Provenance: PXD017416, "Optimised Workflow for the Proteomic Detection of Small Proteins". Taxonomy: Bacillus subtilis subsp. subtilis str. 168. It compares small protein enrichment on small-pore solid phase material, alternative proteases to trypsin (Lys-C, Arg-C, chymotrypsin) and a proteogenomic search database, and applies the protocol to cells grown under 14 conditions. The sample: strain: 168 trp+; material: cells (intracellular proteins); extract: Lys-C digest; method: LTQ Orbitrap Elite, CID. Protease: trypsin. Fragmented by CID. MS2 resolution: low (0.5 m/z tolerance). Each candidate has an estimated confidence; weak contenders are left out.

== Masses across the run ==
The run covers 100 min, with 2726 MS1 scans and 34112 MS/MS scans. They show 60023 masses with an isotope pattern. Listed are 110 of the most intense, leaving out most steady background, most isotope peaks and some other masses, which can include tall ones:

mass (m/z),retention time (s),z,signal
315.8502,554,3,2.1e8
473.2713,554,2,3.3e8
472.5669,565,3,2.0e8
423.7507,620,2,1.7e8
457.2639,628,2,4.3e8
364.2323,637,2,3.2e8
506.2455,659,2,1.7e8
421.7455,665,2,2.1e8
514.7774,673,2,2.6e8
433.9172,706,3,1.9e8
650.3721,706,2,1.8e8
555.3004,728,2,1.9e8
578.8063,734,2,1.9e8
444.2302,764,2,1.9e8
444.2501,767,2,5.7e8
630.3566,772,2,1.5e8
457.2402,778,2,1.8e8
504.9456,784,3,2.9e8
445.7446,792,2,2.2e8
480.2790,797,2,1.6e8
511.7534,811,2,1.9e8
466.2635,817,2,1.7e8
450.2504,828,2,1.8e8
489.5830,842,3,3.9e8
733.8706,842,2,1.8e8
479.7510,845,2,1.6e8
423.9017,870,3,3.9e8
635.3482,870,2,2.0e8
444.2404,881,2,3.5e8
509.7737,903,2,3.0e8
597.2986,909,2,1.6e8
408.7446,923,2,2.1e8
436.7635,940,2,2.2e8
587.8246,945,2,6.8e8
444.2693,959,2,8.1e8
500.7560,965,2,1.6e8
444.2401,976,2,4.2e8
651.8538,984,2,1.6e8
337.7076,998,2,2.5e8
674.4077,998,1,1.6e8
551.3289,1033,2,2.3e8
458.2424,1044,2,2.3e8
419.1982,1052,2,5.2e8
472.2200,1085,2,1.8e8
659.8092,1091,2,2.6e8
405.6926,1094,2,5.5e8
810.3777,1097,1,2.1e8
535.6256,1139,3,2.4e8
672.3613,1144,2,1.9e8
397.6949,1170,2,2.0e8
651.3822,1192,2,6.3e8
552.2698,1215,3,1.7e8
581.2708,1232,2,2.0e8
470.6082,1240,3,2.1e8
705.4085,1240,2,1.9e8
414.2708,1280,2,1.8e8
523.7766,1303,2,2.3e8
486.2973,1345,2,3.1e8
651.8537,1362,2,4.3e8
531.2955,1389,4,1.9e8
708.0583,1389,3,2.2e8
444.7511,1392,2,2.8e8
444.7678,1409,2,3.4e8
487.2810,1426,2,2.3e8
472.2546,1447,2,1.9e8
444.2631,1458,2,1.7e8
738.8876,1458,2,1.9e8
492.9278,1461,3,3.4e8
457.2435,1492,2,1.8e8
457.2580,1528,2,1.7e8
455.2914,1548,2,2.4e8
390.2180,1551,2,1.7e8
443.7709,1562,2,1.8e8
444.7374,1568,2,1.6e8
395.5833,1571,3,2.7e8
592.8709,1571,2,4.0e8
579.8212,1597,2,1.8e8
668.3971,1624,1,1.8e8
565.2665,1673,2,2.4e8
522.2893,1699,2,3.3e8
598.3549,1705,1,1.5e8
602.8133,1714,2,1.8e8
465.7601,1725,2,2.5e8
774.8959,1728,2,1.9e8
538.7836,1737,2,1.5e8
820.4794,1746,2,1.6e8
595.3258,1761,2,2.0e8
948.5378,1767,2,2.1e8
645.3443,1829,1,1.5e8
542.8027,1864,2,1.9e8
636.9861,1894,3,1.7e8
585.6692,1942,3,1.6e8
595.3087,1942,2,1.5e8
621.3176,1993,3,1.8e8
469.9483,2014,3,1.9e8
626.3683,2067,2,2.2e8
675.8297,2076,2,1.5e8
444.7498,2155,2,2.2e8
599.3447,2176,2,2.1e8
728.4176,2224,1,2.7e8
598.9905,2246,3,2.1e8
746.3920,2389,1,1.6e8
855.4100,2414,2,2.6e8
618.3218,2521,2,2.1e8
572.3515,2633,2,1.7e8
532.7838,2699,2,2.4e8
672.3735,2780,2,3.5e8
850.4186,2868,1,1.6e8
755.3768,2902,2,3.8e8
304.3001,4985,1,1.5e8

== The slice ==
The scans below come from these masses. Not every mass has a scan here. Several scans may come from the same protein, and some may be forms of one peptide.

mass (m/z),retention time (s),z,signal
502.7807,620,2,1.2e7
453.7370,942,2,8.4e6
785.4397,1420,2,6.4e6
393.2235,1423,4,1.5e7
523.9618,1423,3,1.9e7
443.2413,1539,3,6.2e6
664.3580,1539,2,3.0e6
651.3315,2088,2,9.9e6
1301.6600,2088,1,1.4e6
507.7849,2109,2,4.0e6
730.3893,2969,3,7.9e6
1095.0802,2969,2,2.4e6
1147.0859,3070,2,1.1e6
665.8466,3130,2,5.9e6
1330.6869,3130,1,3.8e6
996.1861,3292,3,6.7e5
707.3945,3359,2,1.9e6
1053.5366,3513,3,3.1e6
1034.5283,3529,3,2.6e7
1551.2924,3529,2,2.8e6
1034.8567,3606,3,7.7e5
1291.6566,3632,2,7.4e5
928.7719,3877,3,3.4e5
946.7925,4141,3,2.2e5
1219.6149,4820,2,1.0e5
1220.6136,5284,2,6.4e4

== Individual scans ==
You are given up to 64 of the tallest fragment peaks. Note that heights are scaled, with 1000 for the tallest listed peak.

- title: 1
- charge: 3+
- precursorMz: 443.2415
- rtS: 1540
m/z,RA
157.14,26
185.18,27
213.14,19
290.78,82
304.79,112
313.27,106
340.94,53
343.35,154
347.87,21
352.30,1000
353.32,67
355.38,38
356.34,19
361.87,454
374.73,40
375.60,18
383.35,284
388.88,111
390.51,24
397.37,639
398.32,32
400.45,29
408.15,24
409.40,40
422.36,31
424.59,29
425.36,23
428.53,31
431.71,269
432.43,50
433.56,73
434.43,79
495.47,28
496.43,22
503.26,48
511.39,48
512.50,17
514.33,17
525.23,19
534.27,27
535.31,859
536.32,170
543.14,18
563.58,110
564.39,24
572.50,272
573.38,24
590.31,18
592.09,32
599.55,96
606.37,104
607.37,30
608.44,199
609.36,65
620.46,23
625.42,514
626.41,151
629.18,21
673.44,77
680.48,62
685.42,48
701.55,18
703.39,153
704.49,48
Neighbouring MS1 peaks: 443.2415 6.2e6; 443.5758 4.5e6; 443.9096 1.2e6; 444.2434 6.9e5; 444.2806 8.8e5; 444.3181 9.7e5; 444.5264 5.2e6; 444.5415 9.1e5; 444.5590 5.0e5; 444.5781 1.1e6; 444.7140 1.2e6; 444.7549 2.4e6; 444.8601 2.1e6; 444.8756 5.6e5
Candidate sequences:
- AIRIGNPASWDK [0.99]
From: Threonine synthase (thrC, P04990)
Ion assignments: 352.30: y6^2, 535.31: y4, 397.37: b8^2, 625.42: b6, 361.87: b7^2, 572.50: y10^2, 431.71: b9-H2O^2, 536.32: y4 iso1, 343.35: y6-H2O^2, 703.39: y6, 626.41: b6 iso1, 563.58: y10-H2O^2, 313.27: b6^2 or a3, 606.37: y5, 511.39: b5, 409.40: y7^2, 185.18: b2, 157.14: a2, 512.50: b5 iso1

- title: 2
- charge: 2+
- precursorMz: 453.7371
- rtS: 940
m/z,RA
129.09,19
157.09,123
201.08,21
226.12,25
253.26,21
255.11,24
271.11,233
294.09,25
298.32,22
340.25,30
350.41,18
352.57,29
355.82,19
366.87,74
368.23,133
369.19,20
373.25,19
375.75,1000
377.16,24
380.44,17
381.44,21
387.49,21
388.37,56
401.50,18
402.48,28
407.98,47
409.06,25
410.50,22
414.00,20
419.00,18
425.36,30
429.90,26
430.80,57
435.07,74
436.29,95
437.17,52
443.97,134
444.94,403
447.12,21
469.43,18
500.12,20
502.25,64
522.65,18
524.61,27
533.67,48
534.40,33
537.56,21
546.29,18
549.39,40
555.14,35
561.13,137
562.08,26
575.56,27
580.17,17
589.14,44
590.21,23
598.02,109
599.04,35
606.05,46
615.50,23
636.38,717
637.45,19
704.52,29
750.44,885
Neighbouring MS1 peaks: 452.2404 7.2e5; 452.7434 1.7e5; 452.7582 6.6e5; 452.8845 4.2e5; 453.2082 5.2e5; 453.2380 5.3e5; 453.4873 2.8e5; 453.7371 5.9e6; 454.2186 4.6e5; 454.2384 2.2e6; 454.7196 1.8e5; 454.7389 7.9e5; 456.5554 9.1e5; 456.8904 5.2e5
Candidate sequences:
- GVNPTGSFK [0.99]
From: Threonine synthase (thrC, P04990)
Ion assignments: 375.75: y7^2, 750.44: y7, 636.38: y6, 444.94: precursor-H2O^2, 271.11: b3, 368.23: b4, 157.09: b2, 340.25: a4, 369.19: b4 iso1, 637.45: y6 iso1

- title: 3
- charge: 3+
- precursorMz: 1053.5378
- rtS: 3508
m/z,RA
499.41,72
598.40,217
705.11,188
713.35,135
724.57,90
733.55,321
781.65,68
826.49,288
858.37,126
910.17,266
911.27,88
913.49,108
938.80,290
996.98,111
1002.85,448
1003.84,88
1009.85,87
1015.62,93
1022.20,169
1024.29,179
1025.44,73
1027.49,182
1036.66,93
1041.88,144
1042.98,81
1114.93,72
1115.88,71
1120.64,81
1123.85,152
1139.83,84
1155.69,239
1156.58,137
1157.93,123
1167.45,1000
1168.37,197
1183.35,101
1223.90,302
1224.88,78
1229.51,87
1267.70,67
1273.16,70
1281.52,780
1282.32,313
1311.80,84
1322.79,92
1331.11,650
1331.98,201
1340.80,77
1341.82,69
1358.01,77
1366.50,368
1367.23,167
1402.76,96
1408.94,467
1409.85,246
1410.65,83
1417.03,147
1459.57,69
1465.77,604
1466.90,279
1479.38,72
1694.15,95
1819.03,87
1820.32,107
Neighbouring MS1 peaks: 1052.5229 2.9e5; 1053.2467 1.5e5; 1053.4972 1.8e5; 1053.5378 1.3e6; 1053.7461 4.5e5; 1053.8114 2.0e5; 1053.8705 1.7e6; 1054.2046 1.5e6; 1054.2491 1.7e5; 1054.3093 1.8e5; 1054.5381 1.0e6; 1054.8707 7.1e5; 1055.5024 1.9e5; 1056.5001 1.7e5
Candidate sequences:
- DPNTAVDISEIKPVTLPTDEDSILE[Carbamidomethyl]YVK [0.15]
- DPNTAVDISEIKPVTLPTDE[Carbamidomethyl]DSILEYVK [0.05]
- DPNTAVDISEIKPVTLPTDED[Carbamidomethyl]SILEYVK [0.05]
From: Threonine synthase (thrC, P04990), if the peptide is right
Ion assignments for the leading candidate: 1167.45: y20^2, 1281.52: y22^2, 1331.11: y23^2, 1465.77: y12, 1002.85: y17^2, 1366.50: y24^2, 733.55: y12^2, 1223.90: y21^2, 938.80: y16^2, 826.49: b8, 1466.90: y12 iso1, 1155.69: b11, 598.40: b6, 1123.85: y19^2, 1417.03: y25^2, 1156.58: b11 iso1, 713.35: b7, 913.49: b9, 1694.15: b16, 1015.62: y27^3, 1114.93: y19-H2O^2, 499.41: b5, 1267.70: y10

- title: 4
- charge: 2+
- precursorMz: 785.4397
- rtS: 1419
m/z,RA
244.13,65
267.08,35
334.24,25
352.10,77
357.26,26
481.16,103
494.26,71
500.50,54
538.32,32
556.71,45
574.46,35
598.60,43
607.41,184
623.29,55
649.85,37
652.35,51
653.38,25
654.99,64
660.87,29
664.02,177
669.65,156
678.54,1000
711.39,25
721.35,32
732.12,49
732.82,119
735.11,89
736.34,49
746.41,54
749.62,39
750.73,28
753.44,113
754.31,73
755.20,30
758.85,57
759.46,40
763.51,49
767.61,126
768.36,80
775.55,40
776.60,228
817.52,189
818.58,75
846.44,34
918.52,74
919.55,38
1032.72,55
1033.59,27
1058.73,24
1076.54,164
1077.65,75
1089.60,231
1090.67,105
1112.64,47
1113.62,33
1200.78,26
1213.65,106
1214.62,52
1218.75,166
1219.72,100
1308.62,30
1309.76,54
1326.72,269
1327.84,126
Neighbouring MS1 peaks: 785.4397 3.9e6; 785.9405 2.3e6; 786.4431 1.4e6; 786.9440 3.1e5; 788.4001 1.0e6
Candidate sequences:
- TLHEGNTPLIHLPK [0.99]
From: Threonine synthase (thrC, P04990)
Ion assignments: 678.54: y12^2, 1326.72: b12, 1089.60: y10, 776.60: precursor-H2O^2, 817.52: y7, 607.41: y5, 664.02: b12^2, 1218.75: y11, 1076.54: b10, 1327.84: b12 iso1, 753.44: b7, 1213.65: b11, 1090.67: y10 iso1, 481.16: b4, 1219.72: y11 iso1, 735.11: y13^2, 352.10: b3, 818.58: y7 iso1, 1077.65: b10 iso1, 918.52: y8, 494.26: y4, 244.13: y2, 1032.72: y9, 1309.76: b12-NH3, 1214.62: b11 iso1, 652.35: b6, 919.55: y8 iso1, 538.32: b5, 1308.62: b12-H2O, 1033.59: y9 iso1, 357.26: y3, 334.24: b3-H2O, 653.38: b6 iso1

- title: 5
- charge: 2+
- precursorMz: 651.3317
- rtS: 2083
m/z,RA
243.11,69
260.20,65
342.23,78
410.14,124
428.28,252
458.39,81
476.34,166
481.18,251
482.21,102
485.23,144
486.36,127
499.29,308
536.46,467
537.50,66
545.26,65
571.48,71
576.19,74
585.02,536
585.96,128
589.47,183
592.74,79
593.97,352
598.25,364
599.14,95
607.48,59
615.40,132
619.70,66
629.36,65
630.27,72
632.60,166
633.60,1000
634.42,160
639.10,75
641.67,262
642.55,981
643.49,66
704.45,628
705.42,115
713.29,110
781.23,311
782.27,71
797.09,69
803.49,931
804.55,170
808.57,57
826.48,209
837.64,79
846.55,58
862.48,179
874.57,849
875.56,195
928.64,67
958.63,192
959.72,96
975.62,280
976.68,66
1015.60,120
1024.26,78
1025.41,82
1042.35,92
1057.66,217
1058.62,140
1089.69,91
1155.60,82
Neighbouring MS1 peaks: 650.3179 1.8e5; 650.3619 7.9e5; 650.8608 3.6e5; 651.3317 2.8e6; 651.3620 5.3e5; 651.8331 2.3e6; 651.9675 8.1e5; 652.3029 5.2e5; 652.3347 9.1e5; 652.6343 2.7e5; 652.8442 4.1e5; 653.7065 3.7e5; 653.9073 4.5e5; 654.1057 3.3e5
Candidate sequences:
- DPNTAVDISEIK [0.99]
From: Threonine synthase (thrC, P04990)
Ion assignments: 642.55: precursor-H2O^2, 803.49: y7, 874.57: y8, 704.45: y6, 585.02: y11-H2O^2, 536.46: y10-H2O^2, 598.25: b6, 593.97: y11^2, 499.29: b5, 975.62: y9, 428.28: b4, 481.18: b5-H2O, 826.48: b8, 875.56: y8 iso1, 958.63: y9-NH3, 589.47: y5, 804.55: y7 iso1, 476.34: y4, 705.42: y6 iso1, 713.29: b7, 959.72: y9-NH3 iso1, 599.14: b6 iso1, 1089.69: y10, 1155.60: b11, 458.39: y4-H2O, 571.48: y5-H2O, 976.68: y9 iso1, 260.20: y2, 808.57: b8-H2O

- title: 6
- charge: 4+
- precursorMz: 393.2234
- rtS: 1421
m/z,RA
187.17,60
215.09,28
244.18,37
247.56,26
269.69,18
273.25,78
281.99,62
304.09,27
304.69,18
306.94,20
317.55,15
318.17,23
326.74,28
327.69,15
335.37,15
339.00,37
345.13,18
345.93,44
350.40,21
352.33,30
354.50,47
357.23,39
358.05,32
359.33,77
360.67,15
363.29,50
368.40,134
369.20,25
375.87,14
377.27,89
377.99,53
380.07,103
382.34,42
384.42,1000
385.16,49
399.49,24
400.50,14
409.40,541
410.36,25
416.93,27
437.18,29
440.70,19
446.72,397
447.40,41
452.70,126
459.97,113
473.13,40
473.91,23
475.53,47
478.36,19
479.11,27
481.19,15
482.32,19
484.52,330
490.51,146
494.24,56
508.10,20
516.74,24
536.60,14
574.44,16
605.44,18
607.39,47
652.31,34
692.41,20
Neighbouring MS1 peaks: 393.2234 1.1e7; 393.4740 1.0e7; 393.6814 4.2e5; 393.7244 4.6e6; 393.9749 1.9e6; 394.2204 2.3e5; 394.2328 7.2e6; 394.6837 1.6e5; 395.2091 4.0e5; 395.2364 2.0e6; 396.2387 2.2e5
The same neutral mass as scan 4, at another charge and at about the same time. Recurring here: that scan's b3, b6, y2, y3 and y4.
Candidate sequences:
- TLHEGNTPLIHLPK [0.99]
From: Threonine synthase (thrC, P04990)
Ion assignments: 409.40: y7^2, 490.51: y13^3, 368.40: b7-H2O^2, 452.70: y12^3, 459.97: y8^2, 377.27: b7^2, 187.17: a2, 494.24: y4, 357.23: y3, 244.18: y2, 652.31: b6, 352.33: b3, 215.09: b2

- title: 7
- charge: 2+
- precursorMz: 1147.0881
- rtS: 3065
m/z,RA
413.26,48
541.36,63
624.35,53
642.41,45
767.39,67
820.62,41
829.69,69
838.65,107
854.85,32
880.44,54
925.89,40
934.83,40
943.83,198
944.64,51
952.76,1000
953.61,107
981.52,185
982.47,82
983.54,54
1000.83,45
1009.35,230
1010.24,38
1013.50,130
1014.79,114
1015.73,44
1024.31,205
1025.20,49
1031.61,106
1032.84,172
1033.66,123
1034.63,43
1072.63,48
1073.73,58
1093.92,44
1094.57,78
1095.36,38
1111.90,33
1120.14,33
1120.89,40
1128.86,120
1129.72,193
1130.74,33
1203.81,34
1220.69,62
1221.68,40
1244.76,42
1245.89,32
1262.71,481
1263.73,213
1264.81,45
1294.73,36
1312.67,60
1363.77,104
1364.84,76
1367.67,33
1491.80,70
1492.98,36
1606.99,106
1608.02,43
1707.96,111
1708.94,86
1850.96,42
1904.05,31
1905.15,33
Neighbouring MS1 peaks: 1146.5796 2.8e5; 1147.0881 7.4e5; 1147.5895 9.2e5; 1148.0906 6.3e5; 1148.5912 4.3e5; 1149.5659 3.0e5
Candidate sequences:
- EFLPVTDQTPALTLHEGNTPL [0.99]
From: Threonine synthase (thrC, P04990)
Ion assignments: 952.76: y18^2, 1262.71: y12, 1009.35: y19^2, 1263.73: y12 iso1, 943.83: y18-H2O^2, 981.52: y9, 1013.50: b9-H2O, 1128.86: b10, 1707.96: y16, 1031.61: b9, 1606.99: y15, 1363.77: y13, 1708.94: y16 iso1, 982.47: y9 iso1, 1094.57: y10, 1364.84: y13 iso1, 1491.80: y14, 767.39: y7, 1312.67: b12, 880.44: y8, 1608.02: y15 iso1, 1244.76: y12-H2O, 1492.98: y14 iso1, 1294.73: b12-H2O, 1905.15: y18 iso1, 1245.89: y12-H2O iso1, 1904.05: y18

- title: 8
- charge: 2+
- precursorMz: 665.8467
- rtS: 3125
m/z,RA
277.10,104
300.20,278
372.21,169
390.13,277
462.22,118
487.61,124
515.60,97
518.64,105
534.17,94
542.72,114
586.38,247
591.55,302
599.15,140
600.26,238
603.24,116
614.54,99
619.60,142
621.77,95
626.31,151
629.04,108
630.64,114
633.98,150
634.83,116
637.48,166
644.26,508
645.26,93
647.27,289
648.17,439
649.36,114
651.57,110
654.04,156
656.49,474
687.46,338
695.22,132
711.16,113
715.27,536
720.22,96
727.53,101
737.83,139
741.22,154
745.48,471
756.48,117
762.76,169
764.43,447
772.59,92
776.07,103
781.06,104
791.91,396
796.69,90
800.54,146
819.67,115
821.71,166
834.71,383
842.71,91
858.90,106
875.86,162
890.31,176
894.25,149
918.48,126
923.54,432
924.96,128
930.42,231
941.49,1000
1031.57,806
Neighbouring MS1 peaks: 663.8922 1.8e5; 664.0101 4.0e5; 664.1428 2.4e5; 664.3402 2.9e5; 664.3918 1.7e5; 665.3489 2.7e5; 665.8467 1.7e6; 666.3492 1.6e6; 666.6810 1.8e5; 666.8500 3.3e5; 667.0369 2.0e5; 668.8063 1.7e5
Against scan 7, the neutral mass is about 962.48 Da lighter. Shared peaks include scan 7's b9. Shifted by that mass: that scan's y12 to 300.20 (y3 here), y15 to 644.26 (y6 here), y16 to 745.48 (y7 here), y18 to 941.49 (y9 here).
Candidate sequences:
- EFLPVTDQTPAL [0.99]
From: Threonine synthase (thrC, P04990)
Ion assignments: 941.49: y9, 1031.57: b9, 644.26: y6, 656.49: precursor-H2O^2, 745.48: y7, 687.46: b6, 300.20: y3, 390.13: b3, 586.38: b5, 930.42: b8, 372.21: b3-H2O, 277.10: b2, 645.26: y6 iso1

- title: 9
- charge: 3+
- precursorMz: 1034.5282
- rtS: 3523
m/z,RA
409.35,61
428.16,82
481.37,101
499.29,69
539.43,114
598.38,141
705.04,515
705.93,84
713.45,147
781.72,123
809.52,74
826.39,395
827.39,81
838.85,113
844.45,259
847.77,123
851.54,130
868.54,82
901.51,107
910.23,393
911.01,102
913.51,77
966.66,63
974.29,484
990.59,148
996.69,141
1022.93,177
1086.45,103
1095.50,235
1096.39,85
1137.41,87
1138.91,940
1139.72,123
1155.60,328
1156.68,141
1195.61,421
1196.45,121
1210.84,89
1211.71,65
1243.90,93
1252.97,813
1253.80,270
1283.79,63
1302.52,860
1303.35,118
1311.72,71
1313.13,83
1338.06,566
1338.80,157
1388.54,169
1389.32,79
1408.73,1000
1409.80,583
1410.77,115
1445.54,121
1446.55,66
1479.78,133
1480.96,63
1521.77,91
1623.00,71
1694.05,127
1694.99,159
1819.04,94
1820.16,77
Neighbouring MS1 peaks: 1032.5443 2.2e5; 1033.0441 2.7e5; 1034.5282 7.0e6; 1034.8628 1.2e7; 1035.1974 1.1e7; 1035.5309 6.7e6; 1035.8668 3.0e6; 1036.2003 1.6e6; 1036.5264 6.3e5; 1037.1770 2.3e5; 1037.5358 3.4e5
Relative to scan 5, the neutral mass is about 1799.91 Da heavier. Recurring here: that scan's b4, b5, b6, b7, b8 and b11.
Candidate sequences:
- DPNTAVDISEIKPVTLPTDEDSILEYVK [0.99]
From: Threonine synthase (thrC, P04990)
Ion assignments: 1408.73: y12, 1138.91: y20^2, 1302.52: y23^2, 1252.97: y22^2, 1409.80: y12 iso1, 1338.06: y24^2, 705.04: y12^2, 974.29: y17^2, 1195.61: y21^2, 826.39: b8, 910.23: y16^2, 1155.60: b11, 1095.50: y9, 1388.54: y25^2, 1694.99: b16 iso1, 713.45: b7, 598.38: b6, 1156.68: b11 iso1, 1479.78: b14, 851.54: y7, 1694.05: b16, 847.77: b16^2, 1445.54: y26^2, 1819.04: y16, 1243.90: y22-H2O^2, 1521.77: y13, 1096.39: y9 iso1, 868.54: y23^3, 428.16: b4, 827.39: b8 iso1, 913.51: b9, 1820.16: y16 iso1, 809.52: b8-NH3, 1623.00: y14, 1311.72: y11, 499.29: b5, 966.66: y8, 1480.96: b14 iso1, 1283.79: b12, 409.35: y3

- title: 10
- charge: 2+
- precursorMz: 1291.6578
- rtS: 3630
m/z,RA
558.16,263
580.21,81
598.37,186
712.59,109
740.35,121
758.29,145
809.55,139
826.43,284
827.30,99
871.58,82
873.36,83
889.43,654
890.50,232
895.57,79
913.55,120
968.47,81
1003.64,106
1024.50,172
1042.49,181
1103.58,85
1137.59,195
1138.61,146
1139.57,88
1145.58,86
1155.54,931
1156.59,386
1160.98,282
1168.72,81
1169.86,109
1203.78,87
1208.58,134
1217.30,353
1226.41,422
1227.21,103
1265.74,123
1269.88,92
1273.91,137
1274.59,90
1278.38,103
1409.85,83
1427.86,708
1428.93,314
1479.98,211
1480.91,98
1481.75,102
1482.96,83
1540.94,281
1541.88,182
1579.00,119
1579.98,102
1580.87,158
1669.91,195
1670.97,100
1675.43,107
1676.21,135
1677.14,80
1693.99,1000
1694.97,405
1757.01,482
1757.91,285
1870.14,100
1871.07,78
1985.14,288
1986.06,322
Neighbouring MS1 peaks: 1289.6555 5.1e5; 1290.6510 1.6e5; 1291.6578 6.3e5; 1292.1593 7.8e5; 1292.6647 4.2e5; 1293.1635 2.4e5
Compared with scan 9, this peptide measures about 519.26 Da lighter. The peaks in common include that scan's b6, b8, b9, b11, b14 and b16. Shifted by that mass: scan 9's y12 to 889.43 (y8 here), y14 to 1103.58 (y10 here).
Candidate sequences:
- DPNTAVDISEIKPVTLPTDEDSIL [0.99]
From: Threonine synthase (thrC, P04990)
Ion assignments: 1693.99: b16, 1155.54: b11, 1427.86: y13, 889.43: y8, 1757.01: y16, 1226.41: b23^2, 1694.97: b16 iso1, 1156.59: b11 iso1, 1217.30: b23-H2O^2, 1986.06: y18 iso1, 1428.93: y13 iso1, 1985.14: y18, 1757.91: y16 iso1, 826.43: b8, 1540.94: y14, 890.50: y8 iso1, 1479.98: b14, 1137.59: b11-H2O, 1669.91: y15, 598.37: b6, 1541.88: y14 iso1, 1042.49: b10, 1024.50: b10-H2O, 1580.87: b15, 809.55: b8-NH3, 1265.74: b12-H2O, 913.55: b9, 1169.86: b22^2, 1670.97: y15 iso1, 1870.14: y17, 827.30: b8 iso1, 1480.91: b14 iso1, 1103.58: y10, 1409.85: y13-H2O, 895.57: b9-H2O, 1871.07: y17 iso1

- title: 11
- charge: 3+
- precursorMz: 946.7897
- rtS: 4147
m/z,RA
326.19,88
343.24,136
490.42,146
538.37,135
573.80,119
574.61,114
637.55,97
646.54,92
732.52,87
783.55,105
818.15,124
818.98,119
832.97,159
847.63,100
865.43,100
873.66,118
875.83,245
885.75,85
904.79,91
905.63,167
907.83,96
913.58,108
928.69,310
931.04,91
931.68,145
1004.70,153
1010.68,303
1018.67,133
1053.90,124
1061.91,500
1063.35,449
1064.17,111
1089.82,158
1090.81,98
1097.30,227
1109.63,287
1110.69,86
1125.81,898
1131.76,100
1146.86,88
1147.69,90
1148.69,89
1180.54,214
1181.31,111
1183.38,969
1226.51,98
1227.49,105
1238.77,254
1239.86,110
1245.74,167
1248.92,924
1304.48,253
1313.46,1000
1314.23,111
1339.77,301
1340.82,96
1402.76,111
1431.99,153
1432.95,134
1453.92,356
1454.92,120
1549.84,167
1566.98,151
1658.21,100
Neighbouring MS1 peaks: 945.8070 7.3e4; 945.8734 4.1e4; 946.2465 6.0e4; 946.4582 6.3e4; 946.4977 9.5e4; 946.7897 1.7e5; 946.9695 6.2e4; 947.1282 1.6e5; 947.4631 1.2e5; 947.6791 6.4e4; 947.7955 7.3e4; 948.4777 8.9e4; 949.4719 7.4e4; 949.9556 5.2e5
Candidate sequences:
- VLEMDGANEELEETILRIEDEFSR selected as M+1 [0.65]
- VLEMDGAN[Deamidated]EELEETILRIEDEFSR [0.25]
From: TPR repeat-containing protein YpiA (ypiA, P54389)
Ion assignments for the leading candidate: 1313.46: y22^2, 1183.38: y20^2, 1248.92: y21^2, 1125.81: y19^2, 1061.91: y17^2, 875.83: y14^2 or y22^3, 1097.30: y18^2, 832.97: y21^3, 1004.70: y16^2, 538.37: y4, 913.58: y23^3

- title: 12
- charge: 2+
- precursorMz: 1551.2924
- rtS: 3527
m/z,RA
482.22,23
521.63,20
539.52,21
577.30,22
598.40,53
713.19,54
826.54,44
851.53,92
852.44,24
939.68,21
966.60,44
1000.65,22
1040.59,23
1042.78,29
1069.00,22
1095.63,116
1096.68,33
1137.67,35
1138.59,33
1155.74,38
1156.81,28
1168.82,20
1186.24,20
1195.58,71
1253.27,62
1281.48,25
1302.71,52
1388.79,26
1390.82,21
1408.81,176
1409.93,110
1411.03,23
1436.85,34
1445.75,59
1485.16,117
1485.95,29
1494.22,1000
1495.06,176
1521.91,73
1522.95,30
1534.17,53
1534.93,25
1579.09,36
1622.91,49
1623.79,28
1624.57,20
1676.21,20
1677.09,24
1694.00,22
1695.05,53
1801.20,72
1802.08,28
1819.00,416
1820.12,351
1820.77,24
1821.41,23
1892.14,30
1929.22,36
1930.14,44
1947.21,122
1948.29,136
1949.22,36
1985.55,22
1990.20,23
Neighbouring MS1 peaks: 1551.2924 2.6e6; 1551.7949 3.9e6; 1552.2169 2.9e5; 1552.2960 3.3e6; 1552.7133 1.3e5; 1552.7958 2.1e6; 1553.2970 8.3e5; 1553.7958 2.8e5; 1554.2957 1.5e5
Same neutral mass as scan 9, in a different charge state and at about the same time. Shared peaks include that scan's b16, y7, y8, y9, y12, y13, y14 and y16.
Candidate sequences:
- DPNTAVDISEIKPVTLPTDEDSILEYVK [0.99]
From: Threonine synthase (thrC, P04990)
Ion assignments: 1494.22: y27^2, 1819.00: y16, 1820.12: y16 iso1, 1408.81: y12, 1948.29: y17 iso1, 1947.21: y17, 1485.16: y27-H2O^2, 1095.63: y9, 1409.93: y12 iso1, 851.53: y7, 1521.91: y13, 598.40: b6, 1622.91: y14, 826.54: b8, 966.60: y8, 1155.74: b11, 1929.22: y17-H2O, 1137.67: b11-H2O, 1096.68: y9 iso1, 1892.14: b18, 1522.95: y13 iso1, 1156.81: b11 iso1, 1623.79: y14 iso1, 852.44: y7 iso1, 1677.09: b16-NH3, 1990.20: b19-NH3, 482.22: b5-NH3, 1694.00: b16, 1390.82: y12-H2O

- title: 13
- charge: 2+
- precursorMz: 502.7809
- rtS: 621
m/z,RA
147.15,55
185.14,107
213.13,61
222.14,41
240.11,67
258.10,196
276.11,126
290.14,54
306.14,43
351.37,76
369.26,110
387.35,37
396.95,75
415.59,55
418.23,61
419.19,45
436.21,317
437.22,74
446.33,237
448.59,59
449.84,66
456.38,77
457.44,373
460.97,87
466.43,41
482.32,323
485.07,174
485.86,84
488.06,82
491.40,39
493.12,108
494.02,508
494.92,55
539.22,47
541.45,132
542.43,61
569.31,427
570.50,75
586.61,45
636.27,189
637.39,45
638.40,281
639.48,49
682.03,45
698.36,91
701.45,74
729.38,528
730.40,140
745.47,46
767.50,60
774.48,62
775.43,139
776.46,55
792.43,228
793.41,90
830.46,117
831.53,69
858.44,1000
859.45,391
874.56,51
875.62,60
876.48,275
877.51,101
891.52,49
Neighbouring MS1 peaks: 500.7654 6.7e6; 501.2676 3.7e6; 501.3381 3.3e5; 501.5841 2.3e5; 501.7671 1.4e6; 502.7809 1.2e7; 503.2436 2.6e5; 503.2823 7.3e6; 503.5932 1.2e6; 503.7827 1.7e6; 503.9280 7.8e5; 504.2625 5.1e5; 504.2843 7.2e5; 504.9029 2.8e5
Candidate sequences:
- IVRSIC[Carbamidomethyl]EK [0.99]
From: Threonine synthase (thrC, P04990)
Ion assignments: 858.44: b7, 729.38: b6, 494.02: precursor-H2O^2, 569.31: b5, 859.45: b7 iso1, 436.21: y3, 446.33: y7^2, 792.43: y6, 258.10: y2-H2O, 636.27: y5, 730.40: b6 iso1, 775.43: y6-NH3, 276.11: y2, 830.46: a7, 369.26: b3, 185.14: a2, 793.41: y6 iso1, 456.38: b4, 351.37: b3-H2O, 570.50: b5 iso1, 437.22: y3 iso1, 418.23: y3-H2O, 213.13: b2, 147.15: y1, 776.46: y6-NH3 iso1, 891.52: y7, 637.39: y5 iso1

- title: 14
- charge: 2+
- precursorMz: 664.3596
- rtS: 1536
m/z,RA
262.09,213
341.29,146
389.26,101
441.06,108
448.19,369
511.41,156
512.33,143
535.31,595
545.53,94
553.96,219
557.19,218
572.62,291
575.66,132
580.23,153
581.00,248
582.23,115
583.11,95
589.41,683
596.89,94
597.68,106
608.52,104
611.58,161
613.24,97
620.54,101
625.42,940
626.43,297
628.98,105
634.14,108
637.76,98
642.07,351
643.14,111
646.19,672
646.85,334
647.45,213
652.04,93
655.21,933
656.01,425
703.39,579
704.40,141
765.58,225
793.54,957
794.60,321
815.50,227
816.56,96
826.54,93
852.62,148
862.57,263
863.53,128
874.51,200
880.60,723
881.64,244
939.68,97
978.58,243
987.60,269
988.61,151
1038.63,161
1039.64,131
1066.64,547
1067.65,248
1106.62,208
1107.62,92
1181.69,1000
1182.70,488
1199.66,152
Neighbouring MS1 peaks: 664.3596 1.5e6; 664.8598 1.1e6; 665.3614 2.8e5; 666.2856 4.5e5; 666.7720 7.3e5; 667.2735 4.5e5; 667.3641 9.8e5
Same neutral mass as scan 1, at another charge and at about the same time. Shared peaks include scan 1's b5, b6, y4, y6 and y10^2.
Candidate sequences:
- AIRIGNPASWDK [0.99]
From: Threonine synthase (thrC, P04990)
Ion assignments: 1181.69: b11, 793.54: b8, 625.42: b6, 655.21: precursor-H2O^2, 880.60: b9, 535.31: y4, 703.39: y6, 1066.64: b10, 1182.70: b11 iso1, 448.19: y3, 794.60: b8 iso1, 626.43: b6 iso1, 572.62: y10^2, 987.60: y9, 862.57: b9-H2O, 1067.65: b10 iso1, 881.64: b9 iso1, 262.09: y2, 874.51: y8, 1038.63: a10, 511.41: b5, 988.61: y9 iso1, 341.29: b3, 704.40: y6 iso1, 628.98: y11^2

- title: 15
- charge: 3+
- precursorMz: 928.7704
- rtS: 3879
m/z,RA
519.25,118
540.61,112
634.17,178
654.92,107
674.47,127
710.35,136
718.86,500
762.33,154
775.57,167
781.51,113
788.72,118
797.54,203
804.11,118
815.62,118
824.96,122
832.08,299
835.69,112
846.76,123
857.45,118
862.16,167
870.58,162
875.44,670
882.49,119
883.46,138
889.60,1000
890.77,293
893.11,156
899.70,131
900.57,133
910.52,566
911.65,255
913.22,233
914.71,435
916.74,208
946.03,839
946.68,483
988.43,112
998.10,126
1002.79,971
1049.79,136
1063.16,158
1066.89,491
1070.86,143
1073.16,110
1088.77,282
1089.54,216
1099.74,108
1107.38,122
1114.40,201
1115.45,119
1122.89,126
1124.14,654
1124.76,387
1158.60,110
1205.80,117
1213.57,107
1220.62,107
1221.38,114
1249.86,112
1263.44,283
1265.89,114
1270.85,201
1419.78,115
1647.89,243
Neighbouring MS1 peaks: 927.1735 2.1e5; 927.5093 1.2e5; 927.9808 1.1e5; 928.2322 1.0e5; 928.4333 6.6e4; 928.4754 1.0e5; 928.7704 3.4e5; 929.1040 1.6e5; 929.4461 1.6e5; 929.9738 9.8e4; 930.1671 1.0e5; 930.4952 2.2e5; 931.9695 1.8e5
Candidate sequences:
- EEDYDQIIDLIQEVRSYGEEDPK selected as M+1 [0.99]
From: TPR repeat-containing protein YpiA (ypiA, P54389)
Ion assignments: 889.60: y15^2, 1002.79: y17^2, 946.03: y16^2, 875.44: b7-H2O, 1124.14: y19^2, 718.86: y12^2, 1066.89: y18^2, 832.08: y14^2, 1263.44: y21^2, 1270.85: b21^2, 634.17: b5-H2O, 775.57: y13^2, 762.33: b6-H2O, 674.47: b11^2 or y6, 519.25: b4-H2O, 1205.80: y20^2, 988.43: b8-H2O, 654.92: y11^2

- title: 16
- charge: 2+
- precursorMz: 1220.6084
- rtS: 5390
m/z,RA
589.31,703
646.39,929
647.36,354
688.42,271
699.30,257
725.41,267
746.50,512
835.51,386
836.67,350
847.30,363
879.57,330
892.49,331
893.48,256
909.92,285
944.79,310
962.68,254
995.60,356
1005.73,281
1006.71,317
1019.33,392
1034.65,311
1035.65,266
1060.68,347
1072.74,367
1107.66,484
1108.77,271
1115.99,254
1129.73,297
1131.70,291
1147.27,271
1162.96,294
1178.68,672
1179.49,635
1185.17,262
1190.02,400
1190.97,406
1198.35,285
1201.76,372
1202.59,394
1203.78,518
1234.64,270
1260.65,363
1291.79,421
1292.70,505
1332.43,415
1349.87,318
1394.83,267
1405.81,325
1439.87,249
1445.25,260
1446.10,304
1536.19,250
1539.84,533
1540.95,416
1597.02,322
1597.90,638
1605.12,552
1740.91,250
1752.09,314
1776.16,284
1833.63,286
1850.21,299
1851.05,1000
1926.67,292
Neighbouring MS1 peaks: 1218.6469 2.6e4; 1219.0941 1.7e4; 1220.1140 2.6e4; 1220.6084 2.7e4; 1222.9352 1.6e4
Candidate sequences:
- LAQAVMYGAEIIAIDGN[Deamidated]FDDALK selected as M+1 [0.55]
From: Threonine synthase (thrC, P04990), if the peptide is right
Ion assignments: 1292.70: y12, 1260.65: b12, 995.60: y9, 1405.81: y13, 1034.65: b10, 1129.73: b11-H2O

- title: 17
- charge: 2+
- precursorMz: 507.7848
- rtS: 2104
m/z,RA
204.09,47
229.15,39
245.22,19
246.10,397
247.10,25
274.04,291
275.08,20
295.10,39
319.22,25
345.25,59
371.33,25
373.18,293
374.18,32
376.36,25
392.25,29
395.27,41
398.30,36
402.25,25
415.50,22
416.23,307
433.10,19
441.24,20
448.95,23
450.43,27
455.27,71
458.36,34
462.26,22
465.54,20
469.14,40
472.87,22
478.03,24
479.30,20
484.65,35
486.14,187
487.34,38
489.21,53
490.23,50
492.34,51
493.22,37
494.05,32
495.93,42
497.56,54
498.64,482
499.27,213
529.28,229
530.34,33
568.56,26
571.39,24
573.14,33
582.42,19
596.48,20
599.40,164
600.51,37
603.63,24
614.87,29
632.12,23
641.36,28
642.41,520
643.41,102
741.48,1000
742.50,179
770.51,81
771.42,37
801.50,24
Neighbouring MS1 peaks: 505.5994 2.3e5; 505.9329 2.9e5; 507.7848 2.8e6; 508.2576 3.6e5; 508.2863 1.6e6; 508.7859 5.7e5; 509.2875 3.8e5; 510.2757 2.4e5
Candidate sequences:
- C[Carbamidomethyl]IVIIPN[Deamidated]GK [0.98]
From: Threonine synthase (thrC, P04990)
Ion assignments: 741.48: y7, 642.41: y6, 498.64: precursor-H2O^2, 246.10: a2, 416.23: y4, 373.18: b3, 274.04: b2, 529.28: y5, 486.14: b4, 742.50: y7 iso1, 599.40: b5, 643.41: y6 iso1, 345.25: a3, 204.09: y2, 600.51: b5 iso1, 530.34: y5 iso1, 374.18: b3 iso1, 319.22: y3, 571.39: a5

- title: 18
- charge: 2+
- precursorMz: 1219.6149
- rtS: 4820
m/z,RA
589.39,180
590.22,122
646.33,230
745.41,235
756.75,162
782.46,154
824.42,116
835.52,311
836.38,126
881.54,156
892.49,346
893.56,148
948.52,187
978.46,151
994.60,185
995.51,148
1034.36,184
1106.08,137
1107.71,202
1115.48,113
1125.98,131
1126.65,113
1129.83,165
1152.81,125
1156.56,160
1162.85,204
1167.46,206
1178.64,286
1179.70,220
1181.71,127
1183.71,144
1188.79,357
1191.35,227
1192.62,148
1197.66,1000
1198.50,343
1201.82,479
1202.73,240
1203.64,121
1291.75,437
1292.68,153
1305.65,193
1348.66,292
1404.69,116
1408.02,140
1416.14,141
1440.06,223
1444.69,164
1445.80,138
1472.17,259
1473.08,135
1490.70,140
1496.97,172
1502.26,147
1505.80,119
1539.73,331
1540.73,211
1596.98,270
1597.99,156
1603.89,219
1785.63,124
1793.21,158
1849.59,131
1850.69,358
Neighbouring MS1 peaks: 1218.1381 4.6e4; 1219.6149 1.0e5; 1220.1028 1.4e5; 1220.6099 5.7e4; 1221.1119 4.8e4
Candidate sequences:
- LAQAVMYGAEIIAIDGNFDDALK [0.90]
From: Threonine synthase (thrC, P04990)
Ion assignments: 1291.75: y12, 1178.64: y11, 646.33: y12^2, 1179.70: y11 iso1, 1107.71: y10, 994.60: y9, 1034.36: b10, 1444.69: b14, 1292.68: y12 iso1, 978.46: y18^2, 995.51: y9 iso1, 1445.80: b14 iso1, 1404.69: y13

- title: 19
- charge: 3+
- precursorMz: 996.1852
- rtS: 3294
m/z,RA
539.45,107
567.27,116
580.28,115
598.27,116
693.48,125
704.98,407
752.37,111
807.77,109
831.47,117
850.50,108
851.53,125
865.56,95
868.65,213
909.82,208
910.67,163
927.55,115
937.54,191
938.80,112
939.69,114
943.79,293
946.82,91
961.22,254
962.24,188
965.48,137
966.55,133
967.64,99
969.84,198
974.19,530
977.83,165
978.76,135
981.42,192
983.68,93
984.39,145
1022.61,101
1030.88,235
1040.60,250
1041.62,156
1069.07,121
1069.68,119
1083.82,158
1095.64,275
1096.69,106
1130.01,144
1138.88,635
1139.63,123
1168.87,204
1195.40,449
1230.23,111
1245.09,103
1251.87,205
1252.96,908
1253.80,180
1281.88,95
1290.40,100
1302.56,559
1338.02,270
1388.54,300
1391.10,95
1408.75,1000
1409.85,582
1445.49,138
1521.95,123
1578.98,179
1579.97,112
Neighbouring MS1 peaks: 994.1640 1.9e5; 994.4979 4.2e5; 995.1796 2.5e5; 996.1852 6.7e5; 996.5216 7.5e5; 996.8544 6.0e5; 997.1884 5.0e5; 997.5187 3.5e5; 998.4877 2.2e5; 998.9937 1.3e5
Compared with scan 9, this peptide measures about 115.03 Da lighter. Recurring here: scan 9's y17^2, y20^2, y21^2, y22^2, y23^2, y24^2, y25^2 and y26^2. Moved by the same mass: that scan's b7 to 598.27 (b6 here), b11 to 1040.60 (b10 here), b16 to 1578.98 (b15 here).
Candidate sequences:
- PNTAVDISEIKPVTLPTDEDSILEYVK [0.99]
From: Threonine synthase (thrC, P04990)
Ion assignments: 1408.75: y12, 1252.96: y22^2, 1138.88: y20^2, 1409.85: y12 iso1, 1302.56: y23^2, 974.19: y17^2, 1195.40: y21^2, 704.98: y12^2, 1388.54: y25^2, 1095.64: y9, 1338.02: y24^2, 1040.60: b10, 1030.88: y18^2, 1168.87: b22^2, 937.54: b18-H2O^2, 1578.98: b15, 1041.62: b10 iso1, 1445.49: y26^2, 966.55: y8, 851.53: y7, 693.48: b7-H2O, 1521.95: y13, 598.27: b6, 927.55: b9, 1579.97: b15 iso1, 1096.69: y9 iso1, 1022.61: b10-H2O, 967.64: y8 iso1, 946.82: b18^2

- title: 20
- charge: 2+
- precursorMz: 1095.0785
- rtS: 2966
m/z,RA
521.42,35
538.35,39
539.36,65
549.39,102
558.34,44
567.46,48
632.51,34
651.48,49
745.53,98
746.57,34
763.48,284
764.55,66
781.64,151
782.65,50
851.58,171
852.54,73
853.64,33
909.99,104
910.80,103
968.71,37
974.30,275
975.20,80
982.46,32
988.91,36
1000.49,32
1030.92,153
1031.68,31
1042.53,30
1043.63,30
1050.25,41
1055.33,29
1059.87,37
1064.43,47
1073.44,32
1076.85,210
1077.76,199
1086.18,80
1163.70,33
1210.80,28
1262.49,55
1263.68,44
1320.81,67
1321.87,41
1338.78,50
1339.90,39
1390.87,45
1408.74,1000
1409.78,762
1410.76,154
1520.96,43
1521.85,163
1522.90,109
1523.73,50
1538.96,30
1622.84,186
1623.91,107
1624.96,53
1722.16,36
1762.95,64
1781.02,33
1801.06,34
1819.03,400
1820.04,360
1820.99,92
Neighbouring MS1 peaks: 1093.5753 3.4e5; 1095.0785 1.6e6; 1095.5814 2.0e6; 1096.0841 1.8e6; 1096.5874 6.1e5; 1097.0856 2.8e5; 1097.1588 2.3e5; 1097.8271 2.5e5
Compared with scan 19, this peptide measures about 797.39 Da lighter. Shared peaks include scan 19's y7, y12, y13, y17^2 and y18^2. Moved by the same mass: that scan's b15 to 781.64 (b7 here).
Candidate sequences:
- EIKPVTLPTDEDSILEYVK [0.99]
From: Threonine synthase (thrC, P04990)
Ion assignments: 1408.74: y12, 1409.78: y12 iso1, 1819.03: y16, 1820.04: y16 iso1, 763.48: b7-H2O, 974.30: y17^2, 1622.84: y14, 851.58: y7, 1521.85: y13, 1030.92: y18^2, 781.64: b7, 1522.90: y13 iso1, 1623.91: y14 iso1, 909.99: y16^2, 549.39: b5-H2O, 1086.18: precursor-H2O^2, 852.54: y7 iso1, 1320.81: b12-H2O, 1762.95: b16-H2O, 782.65: b7 iso1, 1338.78: b12, 567.46: b5, 1390.87: y12-H2O, 1520.96: b14-H2O, 538.35: y4, 1339.90: b12 iso1, 521.42: y4-NH3, 1801.06: y16-H2O, 1781.02: b16, 1538.96: b14, 1210.80: y10

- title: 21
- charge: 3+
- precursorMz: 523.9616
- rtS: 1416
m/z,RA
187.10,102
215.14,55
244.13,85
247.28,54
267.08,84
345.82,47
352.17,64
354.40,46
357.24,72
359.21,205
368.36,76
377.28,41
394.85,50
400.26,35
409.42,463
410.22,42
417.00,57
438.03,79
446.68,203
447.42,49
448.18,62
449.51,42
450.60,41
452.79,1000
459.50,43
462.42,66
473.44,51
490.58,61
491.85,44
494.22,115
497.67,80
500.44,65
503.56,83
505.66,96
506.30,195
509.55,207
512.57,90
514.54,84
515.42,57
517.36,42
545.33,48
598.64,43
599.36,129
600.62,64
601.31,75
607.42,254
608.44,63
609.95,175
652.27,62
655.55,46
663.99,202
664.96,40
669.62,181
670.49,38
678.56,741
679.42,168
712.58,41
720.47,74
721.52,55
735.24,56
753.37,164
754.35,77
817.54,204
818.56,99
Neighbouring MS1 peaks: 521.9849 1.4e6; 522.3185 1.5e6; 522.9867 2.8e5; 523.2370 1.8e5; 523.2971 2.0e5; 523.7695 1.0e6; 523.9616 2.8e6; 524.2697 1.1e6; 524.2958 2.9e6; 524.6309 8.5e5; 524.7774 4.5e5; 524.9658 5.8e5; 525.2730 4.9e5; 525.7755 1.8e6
The same neutral mass as scan 6, at another charge and at about the same time. Shared peaks include scan 6's b3, b6, b7^2, y2, y3, y4, y7^2 and y12^3.
Candidate sequences:
- TLHEGNTPLIHLPK [0.99]
From: Threonine synthase (thrC, P04990)
Ion assignments: 452.79: y12^3, 678.56: y12^2, 409.42: y7^2, 607.42: y5, 817.54: y7, 663.99: b12^2, 609.95: y11^2, 753.37: b7, 494.22: y4, 187.10: a2, 818.56: y7 iso1, 244.13: y2, 754.35: b7 iso1, 720.47: y6, 357.24: y3, 352.17: b3, 608.44: y5 iso1, 652.27: b6, 215.14: b2, 545.33: y10^2, 377.28: b7^2

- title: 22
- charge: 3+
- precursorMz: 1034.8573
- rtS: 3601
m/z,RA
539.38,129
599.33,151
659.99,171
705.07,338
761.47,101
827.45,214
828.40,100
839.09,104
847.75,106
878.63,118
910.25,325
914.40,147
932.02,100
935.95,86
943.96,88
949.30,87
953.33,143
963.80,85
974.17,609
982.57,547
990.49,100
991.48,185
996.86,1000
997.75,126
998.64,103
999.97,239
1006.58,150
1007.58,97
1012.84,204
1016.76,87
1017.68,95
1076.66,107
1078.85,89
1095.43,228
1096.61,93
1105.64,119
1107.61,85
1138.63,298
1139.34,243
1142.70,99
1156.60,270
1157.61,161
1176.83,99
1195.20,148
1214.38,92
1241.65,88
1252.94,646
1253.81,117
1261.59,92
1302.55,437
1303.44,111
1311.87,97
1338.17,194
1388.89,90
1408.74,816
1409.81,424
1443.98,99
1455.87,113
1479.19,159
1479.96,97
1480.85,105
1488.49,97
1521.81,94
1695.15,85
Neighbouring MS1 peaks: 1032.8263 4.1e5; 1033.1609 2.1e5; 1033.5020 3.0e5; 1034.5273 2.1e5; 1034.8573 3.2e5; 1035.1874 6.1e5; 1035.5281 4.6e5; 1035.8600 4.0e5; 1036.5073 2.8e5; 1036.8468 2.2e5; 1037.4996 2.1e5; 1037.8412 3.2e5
Against scan 9, the neutral mass is about 0.99 Da heavier. Recurring here: scan 9's y12, y12^2, y13, y16^2, y17^2, y21^2, y22^2 and y23^2.
Candidate sequences:
- DPN[Deamidated]TAVDISEIKPVTLPTDEDSILEYVK [0.60]
From: Threonine synthase (thrC, P04990), if the peptide is right
Ion assignments: 996.86: y27^3, 1408.74: y12, 1252.94: y22^2, 974.17: y17^2, 1302.55: y23^2, 1409.81: y12 iso1, 705.07: y12^2, 910.25: y16^2, 1138.63: y20^2 or b11-H2O, 1156.60: b11, 827.45: b8, 1157.61: b11 iso1, 599.33: b6, 1195.20: y21^2, 914.40: b9, 1480.85: b14, 839.09: b16-H2O^2, 761.47: y13^2, 828.40: b8 iso1, 1521.81: y13

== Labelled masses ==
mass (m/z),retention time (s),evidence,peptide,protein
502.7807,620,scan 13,IVRSIC[Carbamidomethyl]EK,thrC
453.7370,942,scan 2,GVNPTGSFK,thrC
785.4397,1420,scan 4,TLHEGNTPLIHLPK,thrC
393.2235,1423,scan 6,TLHEGNTPLIHLPK,thrC
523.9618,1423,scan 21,TLHEGNTPLIHLPK,thrC
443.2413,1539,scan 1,AIRIGNPASWDK,thrC
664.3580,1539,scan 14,AIRIGNPASWDK,thrC
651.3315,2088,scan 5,DPNTAVDISEIK,thrC
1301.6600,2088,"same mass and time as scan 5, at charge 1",DPNTAVDISEIK,thrC
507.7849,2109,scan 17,C[Carbamidomethyl]IVIIPN[Deamidated]GK,thrC
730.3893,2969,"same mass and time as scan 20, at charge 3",EIKPVTLPTDEDSILEYVK,thrC
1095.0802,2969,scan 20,EIKPVTLPTDEDSILEYVK,thrC
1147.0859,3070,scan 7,EFLPVTDQTPALTLHEGNTPL,thrC
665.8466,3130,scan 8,EFLPVTDQTPAL,thrC
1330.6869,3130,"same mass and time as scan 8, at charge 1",EFLPVTDQTPAL,thrC
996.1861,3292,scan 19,PNTAVDISEIKPVTLPTDEDSILEYVK,thrC
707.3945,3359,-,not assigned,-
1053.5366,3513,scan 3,DPNTAVDISEIKPVTLPTDEDSILE[Carbamidomethyl]YVK (only a guess),"thrC, if the peptide is right"
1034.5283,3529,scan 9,DPNTAVDISEIKPVTLPTDEDSILEYVK,thrC
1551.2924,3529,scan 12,DPNTAVDISEIKPVTLPTDEDSILEYVK,thrC
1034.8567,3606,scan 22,DPN[Deamidated]TAVDISEIKPVTLPTDEDSILEYVK (uncertain),"thrC, if the peptide is right"
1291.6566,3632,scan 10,DPNTAVDISEIKPVTLPTDEDSIL,thrC
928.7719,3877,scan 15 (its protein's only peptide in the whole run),EEDYDQIIDLIQEVRSYGEEDPK selected as M+1,ypiA (rests on one peptide)
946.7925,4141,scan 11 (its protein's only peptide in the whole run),VLEMDGANEELEETILRIEDEFSR selected as M+1 (uncertain),ypiA (rests on one peptide)
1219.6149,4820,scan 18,LAQAVMYGAEIIAIDGNFDDALK,thrC
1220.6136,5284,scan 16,LAQAVMYGAEIIAIDGN[Deamidated]FDDALK selected as M+1 (uncertain),"thrC, if the peptide is right"

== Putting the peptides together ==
- Scans 1, 2, 4, 5, 6, 7, 8, 9, 10, 12, 13, 14, 17, 18, 19, 20 and 21: 13 peptides of Threonine synthase (thrC, P04990). These scans cover residues 11-36, 51-59, 101-109, 115-145, 237-248 and 320-347 of its 352 residues. Scans 3, 16 and 22 may belong here too.
- Scans 11 and 15: 2 peptides of TPR repeat-containing protein YpiA (ypiA, P54389). These scans cover residues 319-341 and 400-423 of its 423 residues.